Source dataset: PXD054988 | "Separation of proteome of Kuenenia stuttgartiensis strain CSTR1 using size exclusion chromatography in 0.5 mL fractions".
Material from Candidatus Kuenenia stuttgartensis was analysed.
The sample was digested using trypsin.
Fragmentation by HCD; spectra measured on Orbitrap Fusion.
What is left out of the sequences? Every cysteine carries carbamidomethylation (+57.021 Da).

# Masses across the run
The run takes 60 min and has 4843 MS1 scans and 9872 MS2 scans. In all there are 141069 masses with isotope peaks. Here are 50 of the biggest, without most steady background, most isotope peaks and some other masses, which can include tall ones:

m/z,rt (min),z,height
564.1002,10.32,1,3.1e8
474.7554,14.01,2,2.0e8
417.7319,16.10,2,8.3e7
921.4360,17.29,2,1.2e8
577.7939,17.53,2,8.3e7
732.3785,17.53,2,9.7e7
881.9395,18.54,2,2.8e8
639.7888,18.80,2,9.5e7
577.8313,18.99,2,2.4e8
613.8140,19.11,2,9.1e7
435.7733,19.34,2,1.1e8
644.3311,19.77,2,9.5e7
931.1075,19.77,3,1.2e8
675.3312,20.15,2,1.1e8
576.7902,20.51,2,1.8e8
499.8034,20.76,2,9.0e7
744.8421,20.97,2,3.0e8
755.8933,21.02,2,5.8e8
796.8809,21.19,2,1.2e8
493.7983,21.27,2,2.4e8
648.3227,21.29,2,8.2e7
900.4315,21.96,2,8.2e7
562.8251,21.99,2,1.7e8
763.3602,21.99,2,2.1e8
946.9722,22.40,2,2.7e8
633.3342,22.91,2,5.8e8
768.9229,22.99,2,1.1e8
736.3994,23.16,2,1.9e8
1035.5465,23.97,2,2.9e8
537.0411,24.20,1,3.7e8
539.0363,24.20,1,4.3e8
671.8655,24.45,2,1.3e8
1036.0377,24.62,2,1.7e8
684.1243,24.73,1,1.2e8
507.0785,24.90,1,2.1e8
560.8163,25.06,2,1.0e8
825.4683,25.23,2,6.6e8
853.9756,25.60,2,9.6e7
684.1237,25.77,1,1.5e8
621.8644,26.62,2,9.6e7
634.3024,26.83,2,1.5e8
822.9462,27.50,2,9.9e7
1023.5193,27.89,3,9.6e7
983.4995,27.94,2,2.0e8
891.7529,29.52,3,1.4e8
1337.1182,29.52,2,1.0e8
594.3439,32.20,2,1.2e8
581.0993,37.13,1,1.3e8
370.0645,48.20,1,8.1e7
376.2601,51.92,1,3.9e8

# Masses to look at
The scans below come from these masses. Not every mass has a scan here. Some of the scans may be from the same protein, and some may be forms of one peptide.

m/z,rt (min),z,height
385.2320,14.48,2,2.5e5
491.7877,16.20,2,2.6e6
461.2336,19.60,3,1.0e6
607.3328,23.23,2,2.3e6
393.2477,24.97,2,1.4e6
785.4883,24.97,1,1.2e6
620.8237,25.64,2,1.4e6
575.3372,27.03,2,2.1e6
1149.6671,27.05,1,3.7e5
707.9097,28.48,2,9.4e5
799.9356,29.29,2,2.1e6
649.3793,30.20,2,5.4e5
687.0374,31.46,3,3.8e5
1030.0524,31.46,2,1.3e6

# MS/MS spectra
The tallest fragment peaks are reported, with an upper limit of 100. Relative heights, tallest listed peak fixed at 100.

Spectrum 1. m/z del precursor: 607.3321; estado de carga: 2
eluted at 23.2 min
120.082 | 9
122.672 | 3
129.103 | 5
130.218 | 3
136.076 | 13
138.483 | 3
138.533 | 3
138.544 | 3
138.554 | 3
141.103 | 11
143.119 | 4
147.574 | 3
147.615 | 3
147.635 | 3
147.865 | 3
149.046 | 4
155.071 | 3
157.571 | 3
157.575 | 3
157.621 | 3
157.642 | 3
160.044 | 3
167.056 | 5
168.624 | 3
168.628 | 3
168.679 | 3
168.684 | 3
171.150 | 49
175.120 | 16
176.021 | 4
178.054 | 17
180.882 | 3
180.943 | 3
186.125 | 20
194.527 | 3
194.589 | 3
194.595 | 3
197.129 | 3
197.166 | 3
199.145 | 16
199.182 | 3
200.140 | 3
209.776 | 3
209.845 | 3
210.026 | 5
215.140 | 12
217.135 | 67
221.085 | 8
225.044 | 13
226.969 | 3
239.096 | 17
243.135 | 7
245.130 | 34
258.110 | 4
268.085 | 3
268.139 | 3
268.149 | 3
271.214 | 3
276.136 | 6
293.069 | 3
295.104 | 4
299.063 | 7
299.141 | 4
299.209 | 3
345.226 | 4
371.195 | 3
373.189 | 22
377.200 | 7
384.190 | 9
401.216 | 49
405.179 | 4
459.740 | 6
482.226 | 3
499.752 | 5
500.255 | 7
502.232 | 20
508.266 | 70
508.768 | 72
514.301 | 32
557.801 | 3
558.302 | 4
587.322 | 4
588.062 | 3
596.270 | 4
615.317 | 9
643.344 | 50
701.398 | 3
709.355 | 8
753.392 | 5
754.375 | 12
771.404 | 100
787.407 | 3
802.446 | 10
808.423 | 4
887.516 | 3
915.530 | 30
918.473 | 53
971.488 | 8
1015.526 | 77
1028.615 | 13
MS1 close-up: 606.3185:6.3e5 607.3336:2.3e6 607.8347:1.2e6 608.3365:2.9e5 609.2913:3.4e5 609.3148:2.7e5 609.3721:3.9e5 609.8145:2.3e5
What each peak is:
175.12 y1
401.22 y3
514.30 y4
643.34 y5
771.40 y6
918.47 y7
459.74 y7^2
1015.53 y8
508.27 y8^2
557.80 y9^2
199.15 b2
384.19 y3-NH3
753.39 y6-H2O
754.38 y6-NH3
377.20 y6-H2O^2
499.75 y8-NH3^2
171.15 a2
197.13 internal VP
215.14 internal EI-CO
217.14 internal PF-CO
243.14 internal EI
245.13 internal PF
258.11 internal QE
276.14 internal FQ
371.20 internal QEI
373.19 internal PFQ
405.18 internal FQE
502.23 internal PFQE
615.32 internal PFQEI
120.08 immonium F
508.77 y8^2 isotope
558.30 y9^2 isotope
Ranking:
1. VVPFQEIPER | confident

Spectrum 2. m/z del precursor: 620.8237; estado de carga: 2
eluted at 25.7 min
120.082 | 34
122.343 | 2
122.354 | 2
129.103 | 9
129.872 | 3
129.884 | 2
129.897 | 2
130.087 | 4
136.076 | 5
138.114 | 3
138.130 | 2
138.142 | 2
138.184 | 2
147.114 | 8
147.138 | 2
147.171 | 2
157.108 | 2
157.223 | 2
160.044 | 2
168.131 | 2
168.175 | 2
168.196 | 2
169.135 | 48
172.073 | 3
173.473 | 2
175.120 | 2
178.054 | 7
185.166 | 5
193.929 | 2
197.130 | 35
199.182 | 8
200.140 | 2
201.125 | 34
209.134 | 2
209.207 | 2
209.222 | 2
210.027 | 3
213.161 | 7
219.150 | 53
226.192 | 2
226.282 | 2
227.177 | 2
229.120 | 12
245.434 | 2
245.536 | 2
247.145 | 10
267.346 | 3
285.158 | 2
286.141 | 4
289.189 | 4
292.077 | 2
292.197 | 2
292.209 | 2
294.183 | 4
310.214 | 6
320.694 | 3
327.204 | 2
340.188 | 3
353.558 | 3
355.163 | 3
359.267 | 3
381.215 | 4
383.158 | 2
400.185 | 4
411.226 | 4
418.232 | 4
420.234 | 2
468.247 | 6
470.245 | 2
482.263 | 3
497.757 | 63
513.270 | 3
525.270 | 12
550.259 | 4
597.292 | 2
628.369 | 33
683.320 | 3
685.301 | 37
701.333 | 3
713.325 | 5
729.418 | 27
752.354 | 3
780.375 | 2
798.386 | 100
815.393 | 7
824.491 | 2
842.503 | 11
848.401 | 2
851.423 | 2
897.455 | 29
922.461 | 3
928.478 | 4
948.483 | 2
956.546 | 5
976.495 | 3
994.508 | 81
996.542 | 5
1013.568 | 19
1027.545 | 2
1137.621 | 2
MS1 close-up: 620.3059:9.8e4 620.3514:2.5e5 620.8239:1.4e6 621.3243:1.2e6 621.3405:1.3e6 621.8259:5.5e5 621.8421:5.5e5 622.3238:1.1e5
What each peak is:
147.11 y1
294.18 y2
381.22 y3
468.25 y4
525.27 y5
685.30 y6
798.39 y7
897.46 y8
994.51 y9
497.76 y9^2
247.15 b2
129.10 y1-H2O
130.09 y1-NH3
780.38 y7-H2O
976.50 y9-H2O
219.15 a2
169.14 internal VP-CO
185.17 internal VL-CO
197.13 internal VP
213.16 internal VL
310.21 internal PVL
470.25 internal PVLC
120.08 immonium F
Ranking:
1. FVPVLCGSSFK | confident
Probable co-eluting peptide: DLGNLTPLEAAK [z=2] - b2 229.12, b3 286.14, y3 289.19, b4 400.19, y4 418.23, b5 513.27, y6 628.37, y7 729.42, y8 842.50, y9 956.55, y10 1013.57

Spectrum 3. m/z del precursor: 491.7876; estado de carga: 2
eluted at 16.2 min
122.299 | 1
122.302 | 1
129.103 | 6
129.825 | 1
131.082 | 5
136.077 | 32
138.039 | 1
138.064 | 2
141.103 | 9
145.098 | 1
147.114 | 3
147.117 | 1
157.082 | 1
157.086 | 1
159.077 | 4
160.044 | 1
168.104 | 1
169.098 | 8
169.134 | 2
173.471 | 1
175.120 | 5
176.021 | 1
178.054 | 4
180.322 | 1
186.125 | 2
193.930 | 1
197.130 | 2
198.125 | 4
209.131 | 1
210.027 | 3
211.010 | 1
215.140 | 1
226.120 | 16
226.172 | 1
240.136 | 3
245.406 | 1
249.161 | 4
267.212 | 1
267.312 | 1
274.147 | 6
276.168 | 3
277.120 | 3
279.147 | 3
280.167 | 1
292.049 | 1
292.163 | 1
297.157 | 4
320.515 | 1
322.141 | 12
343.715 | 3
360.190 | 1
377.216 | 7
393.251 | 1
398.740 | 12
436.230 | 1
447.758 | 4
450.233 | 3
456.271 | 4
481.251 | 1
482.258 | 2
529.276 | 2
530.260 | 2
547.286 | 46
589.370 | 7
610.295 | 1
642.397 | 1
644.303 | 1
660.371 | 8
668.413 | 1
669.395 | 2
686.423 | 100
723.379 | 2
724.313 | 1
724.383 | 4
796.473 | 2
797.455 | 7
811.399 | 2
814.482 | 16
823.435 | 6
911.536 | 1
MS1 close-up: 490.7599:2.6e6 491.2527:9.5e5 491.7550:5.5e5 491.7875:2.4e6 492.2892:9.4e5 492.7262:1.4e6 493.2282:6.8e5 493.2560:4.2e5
What each peak is:
175.12 y1
276.17 y2
377.22 y3
589.37 y5
686.42 y6
343.72 y6^2
814.48 y7
911.54 y8
456.27 y8^2
169.10 b2
297.16 b3
360.19 y3-NH3
668.41 y6-H2O
669.40 y6-NH3
796.47 y7-H2O
797.46 y7-NH3
398.74 y7-H2O^2
447.76 y8-NH3^2
279.15 b3-H2O
141.10 a2
169.13 internal PV-CO
197.13 internal PV
198.13 internal PQ-CO
215.14 internal LT
226.12 internal PQ
Ranking:
1. APQPVLTTR | confident

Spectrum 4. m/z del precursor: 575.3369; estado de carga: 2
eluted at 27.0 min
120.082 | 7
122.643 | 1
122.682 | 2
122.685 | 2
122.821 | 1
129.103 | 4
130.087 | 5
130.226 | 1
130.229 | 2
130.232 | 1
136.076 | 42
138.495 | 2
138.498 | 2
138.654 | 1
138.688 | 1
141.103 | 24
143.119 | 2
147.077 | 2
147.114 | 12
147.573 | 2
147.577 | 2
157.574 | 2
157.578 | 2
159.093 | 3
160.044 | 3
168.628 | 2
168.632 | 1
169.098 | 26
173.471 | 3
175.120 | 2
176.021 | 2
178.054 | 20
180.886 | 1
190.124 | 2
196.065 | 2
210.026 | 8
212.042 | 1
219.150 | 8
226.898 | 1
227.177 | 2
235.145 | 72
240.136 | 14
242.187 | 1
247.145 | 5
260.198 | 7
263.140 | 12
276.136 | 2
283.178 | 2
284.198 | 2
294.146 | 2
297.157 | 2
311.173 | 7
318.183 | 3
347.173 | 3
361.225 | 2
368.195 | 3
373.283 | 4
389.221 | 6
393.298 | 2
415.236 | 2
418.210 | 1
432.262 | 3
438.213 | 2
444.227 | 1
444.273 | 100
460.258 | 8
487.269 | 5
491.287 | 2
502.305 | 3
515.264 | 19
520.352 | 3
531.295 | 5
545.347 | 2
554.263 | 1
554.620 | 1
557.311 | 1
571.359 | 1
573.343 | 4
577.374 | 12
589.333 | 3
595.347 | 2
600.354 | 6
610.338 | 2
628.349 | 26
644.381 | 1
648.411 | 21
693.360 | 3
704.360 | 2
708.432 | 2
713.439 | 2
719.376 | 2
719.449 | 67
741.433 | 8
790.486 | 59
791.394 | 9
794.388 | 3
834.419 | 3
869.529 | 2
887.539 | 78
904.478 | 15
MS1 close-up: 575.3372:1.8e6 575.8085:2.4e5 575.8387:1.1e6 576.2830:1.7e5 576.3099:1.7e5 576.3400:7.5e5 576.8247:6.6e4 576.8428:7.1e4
What each peak is:
147.11 y1
260.20 y2
373.28 y3
520.35 y4
577.37 y5
648.41 y6
719.45 y7
790.49 y8
887.54 y9
444.27 y9^2
263.14 b2
129.10 y1-H2O
130.09 y1-NH3
242.19 y2-H2O
235.15 a2
141.10 internal PA-CO
169.10 internal PA
227.18 internal LI
240.14 internal PAA
276.14 internal AGF
311.17 internal PAAA
318.18 internal GFL
347.17 internal AAGF
368.20 internal PAAAG
389.22 internal AGFL
515.26 internal PAAAGF
120.08 immonium F
136.08 immonium Y
Ranking:
1. YVPAAAGFLIK | confident

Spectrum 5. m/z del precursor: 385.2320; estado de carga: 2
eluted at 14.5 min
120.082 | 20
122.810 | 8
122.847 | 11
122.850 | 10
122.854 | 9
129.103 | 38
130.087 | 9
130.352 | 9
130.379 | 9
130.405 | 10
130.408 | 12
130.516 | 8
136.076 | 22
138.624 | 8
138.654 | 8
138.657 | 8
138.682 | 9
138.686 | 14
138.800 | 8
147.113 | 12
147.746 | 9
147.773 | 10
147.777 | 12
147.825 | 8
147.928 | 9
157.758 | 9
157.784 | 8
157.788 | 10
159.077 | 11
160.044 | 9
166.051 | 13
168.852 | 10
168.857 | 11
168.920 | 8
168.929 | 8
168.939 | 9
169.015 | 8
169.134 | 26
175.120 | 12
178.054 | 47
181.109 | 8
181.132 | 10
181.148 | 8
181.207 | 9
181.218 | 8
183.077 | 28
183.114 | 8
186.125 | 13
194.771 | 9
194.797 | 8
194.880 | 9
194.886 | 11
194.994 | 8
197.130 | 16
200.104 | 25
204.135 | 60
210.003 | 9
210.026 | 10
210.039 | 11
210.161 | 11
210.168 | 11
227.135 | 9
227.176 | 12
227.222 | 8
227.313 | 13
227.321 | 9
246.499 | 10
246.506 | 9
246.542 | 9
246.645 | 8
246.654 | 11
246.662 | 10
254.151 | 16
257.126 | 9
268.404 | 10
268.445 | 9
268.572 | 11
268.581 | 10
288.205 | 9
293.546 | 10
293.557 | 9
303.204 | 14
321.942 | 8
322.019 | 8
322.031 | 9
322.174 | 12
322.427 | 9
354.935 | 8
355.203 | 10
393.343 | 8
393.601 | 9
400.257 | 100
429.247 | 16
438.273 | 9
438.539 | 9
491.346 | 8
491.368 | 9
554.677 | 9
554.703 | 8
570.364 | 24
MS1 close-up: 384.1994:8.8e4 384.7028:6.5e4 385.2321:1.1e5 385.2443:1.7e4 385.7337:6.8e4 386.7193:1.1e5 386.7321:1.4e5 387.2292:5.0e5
What each peak is:
147.11 y1
204.14 y2
303.20 y3
400.26 y4
570.36 y6
200.10 b2
257.13 b3
129.10 y1-H2O
130.09 y1-NH3
186.13 y2-H2O
183.08 b2-NH3
254.15 internal PVG
Ranking:
1. AQGIPVGK | confident

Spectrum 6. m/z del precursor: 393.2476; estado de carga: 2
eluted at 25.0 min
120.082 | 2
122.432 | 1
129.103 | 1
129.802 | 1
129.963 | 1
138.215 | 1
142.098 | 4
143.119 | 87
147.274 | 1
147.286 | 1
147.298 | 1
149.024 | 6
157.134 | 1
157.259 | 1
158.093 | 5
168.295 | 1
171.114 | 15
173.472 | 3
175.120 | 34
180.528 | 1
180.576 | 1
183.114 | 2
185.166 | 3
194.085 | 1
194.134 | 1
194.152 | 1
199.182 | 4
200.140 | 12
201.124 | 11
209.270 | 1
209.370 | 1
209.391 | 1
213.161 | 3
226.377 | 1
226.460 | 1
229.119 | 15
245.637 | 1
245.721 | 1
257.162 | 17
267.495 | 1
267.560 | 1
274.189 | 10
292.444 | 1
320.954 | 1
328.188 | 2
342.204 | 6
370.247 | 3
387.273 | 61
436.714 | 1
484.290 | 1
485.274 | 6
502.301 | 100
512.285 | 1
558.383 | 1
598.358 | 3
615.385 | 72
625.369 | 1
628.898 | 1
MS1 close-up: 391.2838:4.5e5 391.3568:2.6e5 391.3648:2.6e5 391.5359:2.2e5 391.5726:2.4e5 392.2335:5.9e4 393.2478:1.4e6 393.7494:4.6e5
What each peak is:
175.12 y1
274.19 y2
387.27 y3
502.30 y4
615.39 y5
171.11 b2
158.09 y1-NH3
257.16 y2-NH3
370.25 y3-NH3
484.29 y4-H2O
485.27 y4-NH3
598.36 y5-NH3
143.12 a2
185.17 internal IV-CO
201.12 internal ID-CO
213.16 internal IV
229.12 internal ID
328.19 internal DIV
342.20 internal LID
Ranking:
1. GLIDIVR | confident

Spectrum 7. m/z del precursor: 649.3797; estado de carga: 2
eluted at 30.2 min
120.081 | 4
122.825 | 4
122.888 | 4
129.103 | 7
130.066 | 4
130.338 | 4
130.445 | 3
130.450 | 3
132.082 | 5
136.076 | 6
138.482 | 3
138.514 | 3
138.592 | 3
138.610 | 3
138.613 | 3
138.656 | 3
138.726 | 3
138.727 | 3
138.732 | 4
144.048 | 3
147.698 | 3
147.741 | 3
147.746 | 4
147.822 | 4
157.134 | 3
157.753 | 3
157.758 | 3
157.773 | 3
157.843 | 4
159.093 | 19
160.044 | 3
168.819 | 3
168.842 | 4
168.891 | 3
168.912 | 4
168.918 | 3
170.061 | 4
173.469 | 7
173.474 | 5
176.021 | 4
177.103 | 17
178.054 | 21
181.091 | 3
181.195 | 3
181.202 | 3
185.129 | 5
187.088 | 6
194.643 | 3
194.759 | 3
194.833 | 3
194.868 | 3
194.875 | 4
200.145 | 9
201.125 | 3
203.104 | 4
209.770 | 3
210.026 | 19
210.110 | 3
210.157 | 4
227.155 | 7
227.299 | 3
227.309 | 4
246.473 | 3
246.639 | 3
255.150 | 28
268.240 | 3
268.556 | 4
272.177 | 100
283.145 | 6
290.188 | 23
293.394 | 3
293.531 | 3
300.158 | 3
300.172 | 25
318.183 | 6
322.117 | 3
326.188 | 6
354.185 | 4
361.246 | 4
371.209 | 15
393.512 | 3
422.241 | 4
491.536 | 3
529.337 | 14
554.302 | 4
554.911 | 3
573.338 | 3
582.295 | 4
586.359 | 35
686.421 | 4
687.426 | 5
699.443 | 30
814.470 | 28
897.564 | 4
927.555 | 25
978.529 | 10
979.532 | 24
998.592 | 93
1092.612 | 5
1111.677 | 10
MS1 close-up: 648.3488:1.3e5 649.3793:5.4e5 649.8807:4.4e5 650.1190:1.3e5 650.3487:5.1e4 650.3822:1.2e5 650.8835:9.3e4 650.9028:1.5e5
What each peak is:
361.25 y3
529.34 y5
586.36 y6
699.44 y7
814.47 y8
927.56 y9
998.59 y10
1111.68 y11
300.17 b2
371.21 b3
129.10 y1-H2O
272.18 a2
157.13 internal IA-CO
185.13 internal IA
300.16 internal ALD
159.09 immonium W
Ranking:
1. WIALDIGPATIK | confident

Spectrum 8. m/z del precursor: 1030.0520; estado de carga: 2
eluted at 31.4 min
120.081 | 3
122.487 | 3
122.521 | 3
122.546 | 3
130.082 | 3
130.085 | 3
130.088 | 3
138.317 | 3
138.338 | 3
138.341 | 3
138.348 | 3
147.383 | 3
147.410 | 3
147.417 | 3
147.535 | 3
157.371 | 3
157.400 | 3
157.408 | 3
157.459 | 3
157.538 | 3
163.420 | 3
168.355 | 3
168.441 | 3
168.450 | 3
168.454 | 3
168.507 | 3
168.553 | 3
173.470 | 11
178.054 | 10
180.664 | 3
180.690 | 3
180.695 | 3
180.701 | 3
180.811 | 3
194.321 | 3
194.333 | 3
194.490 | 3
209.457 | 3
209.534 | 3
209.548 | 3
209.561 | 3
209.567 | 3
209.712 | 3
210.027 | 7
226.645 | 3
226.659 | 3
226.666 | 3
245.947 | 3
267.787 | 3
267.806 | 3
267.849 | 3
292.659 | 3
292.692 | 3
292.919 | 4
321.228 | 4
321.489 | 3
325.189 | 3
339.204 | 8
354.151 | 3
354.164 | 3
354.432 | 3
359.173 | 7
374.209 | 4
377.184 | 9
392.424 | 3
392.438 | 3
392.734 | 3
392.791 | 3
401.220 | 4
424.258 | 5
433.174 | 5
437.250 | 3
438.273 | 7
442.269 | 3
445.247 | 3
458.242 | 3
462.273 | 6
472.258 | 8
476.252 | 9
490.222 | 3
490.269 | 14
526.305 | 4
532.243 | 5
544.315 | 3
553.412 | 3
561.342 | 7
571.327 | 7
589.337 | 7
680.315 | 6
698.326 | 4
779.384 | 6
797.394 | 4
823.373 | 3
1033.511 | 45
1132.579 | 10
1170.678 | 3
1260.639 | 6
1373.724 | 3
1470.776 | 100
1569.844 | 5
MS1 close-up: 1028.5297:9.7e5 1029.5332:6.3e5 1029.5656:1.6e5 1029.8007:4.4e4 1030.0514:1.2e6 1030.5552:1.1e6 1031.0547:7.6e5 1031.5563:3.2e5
What each peak is:
823.37 y7
1033.51 y9
1132.58 y10
1260.64 y11
1373.72 y12
1470.78 y13
1569.84 y14
490.27 b5
589.34 b6
401.22 b4-H2O
472.26 b5-H2O
571.33 b6-H2O
462.27 a5
561.34 a6
325.19 internal QVP
339.20 internal PIQ
377.18 internal GFTA
438.27 internal VPIQ
120.08 immonium F
Ranking:
1. LGFTAVPIQVPIGNESNFR | probable

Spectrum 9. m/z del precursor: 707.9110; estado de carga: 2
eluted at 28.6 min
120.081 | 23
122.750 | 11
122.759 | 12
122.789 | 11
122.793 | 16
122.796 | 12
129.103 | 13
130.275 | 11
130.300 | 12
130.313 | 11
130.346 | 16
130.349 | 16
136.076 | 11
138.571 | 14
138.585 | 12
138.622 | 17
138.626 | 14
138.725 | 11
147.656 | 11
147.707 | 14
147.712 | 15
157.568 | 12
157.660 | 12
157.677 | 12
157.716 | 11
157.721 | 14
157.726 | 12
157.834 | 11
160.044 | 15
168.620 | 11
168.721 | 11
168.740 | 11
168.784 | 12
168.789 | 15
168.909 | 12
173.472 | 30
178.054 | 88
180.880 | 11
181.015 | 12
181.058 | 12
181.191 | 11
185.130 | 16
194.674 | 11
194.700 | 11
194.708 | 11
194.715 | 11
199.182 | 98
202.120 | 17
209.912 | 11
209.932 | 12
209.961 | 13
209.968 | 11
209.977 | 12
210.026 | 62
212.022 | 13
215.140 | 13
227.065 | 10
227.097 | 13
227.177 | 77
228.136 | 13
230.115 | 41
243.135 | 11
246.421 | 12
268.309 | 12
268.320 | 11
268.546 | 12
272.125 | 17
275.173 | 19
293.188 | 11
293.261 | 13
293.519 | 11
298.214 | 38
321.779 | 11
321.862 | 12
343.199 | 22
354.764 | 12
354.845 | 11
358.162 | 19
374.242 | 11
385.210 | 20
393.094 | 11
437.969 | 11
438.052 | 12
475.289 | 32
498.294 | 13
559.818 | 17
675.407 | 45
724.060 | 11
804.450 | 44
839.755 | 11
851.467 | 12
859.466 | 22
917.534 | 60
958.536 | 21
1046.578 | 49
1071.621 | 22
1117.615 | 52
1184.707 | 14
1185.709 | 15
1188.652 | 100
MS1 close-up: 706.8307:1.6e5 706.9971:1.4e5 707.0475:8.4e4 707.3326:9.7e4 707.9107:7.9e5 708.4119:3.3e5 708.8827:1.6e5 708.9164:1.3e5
What each peak is:
275.17 y3
374.24 y4
475.29 y5
675.41 y7
804.45 y8
917.53 y9
1046.58 y10
1117.62 y11
1188.65 y12
227.18 b2
298.21 b3
498.29 b5
129.10 y1-H2O
199.18 a2
228.14 internal VGA
272.13 internal AAE
385.21 internal LAAE
Ranking:
1. ILAAELESITVGAK | confident

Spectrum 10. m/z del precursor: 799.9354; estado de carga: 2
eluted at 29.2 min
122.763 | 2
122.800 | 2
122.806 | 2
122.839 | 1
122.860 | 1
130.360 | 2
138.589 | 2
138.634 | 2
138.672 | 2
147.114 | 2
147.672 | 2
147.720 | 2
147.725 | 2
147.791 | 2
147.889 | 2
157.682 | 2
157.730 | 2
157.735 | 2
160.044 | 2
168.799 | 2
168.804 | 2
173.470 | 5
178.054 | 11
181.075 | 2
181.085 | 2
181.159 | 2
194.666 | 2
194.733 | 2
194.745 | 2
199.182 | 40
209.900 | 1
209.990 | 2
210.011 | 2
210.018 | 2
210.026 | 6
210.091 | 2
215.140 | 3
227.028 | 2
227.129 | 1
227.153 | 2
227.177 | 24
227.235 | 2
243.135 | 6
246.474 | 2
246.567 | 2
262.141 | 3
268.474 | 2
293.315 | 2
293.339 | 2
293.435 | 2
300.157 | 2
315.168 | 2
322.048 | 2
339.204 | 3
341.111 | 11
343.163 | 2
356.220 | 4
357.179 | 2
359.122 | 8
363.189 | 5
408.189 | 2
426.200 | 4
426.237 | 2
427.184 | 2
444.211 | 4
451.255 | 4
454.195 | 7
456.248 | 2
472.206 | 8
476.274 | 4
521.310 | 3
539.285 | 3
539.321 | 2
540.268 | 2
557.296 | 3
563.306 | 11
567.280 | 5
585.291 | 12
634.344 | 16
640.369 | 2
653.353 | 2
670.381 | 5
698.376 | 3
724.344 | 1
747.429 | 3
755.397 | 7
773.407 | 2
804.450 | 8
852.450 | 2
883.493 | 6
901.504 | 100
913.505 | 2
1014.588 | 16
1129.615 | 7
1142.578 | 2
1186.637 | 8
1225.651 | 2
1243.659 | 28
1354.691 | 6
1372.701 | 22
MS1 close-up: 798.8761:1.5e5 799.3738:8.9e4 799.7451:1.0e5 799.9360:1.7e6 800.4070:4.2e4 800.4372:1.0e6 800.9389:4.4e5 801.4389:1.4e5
What each peak is:
147.11 y1
262.14 y2
363.19 y3
476.27 y4
563.31 y5
634.34 y6
747.43 y7
804.45 y8
901.50 y9
451.26 y9^2
1014.59 y10
1129.62 y11
1186.64 y12
1243.66 y13
1372.70 y14
227.18 b2
356.22 b3
585.29 b6
698.38 b7
852.45 b9
883.49 y9-H2O
1225.65 y13-H2O
1354.69 y14-H2O
567.28 b6-H2O
199.18 a2
557.30 a6
670.38 a7
215.14 internal LT
243.14 internal LE
300.16 internal LEG
339.20 internal PGIA
343.16 internal GGDL
357.18 internal LEGG
359.12 internal EGGD
426.24 internal PGIAS
539.32 internal PGIASL
Ranking:
1. LLEGGDLPGIASLTDK | confident

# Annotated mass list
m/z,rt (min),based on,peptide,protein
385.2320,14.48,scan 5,AQGIPVGK,Pgk
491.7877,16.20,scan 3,APQPVLTTR,Putative membrane protein (Q1Q0U0)
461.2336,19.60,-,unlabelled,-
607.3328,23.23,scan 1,VVPFQEIPER,Pgk
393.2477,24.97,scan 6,GLIDIVR,fusA
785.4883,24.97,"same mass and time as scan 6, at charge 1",GLIDIVR,fusA
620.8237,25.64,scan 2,FVPVLCGSSFK,fusA
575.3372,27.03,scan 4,YVPAAAGFLIK,Pgk
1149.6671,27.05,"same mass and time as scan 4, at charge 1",YVPAAAGFLIK,Pgk
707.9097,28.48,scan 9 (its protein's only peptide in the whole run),ILAAELESITVGAK,histidine kinase (A0A6G7GKG3) (rests on one peptide)
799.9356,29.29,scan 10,LLEGGDLPGIASLTDK,Pgk
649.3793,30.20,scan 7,WIALDIGPATIK,Pgk
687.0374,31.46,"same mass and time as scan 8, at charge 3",LGFTAVPIQVPIGNESNFR,fusA
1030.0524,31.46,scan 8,LGFTAVPIQVPIGNESNFR,fusA

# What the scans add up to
- Scans 1, 4, 5, 7 and 10: 5 peptides of Phosphoglycerate kinase (Pgk, Q1PZ80, Kuenenia stuttgartiensis). These scans cover residues 164-174, 230-237, 282-303 and 380-395 of its 397 residues.
- Scans 2, 6 and 8: 3 peptides of Elongation factor G (fusA, Q1Q141, Kuenenia stuttgartiensis). These scans cover residues 151-176 and 252-262 of its 685 residues.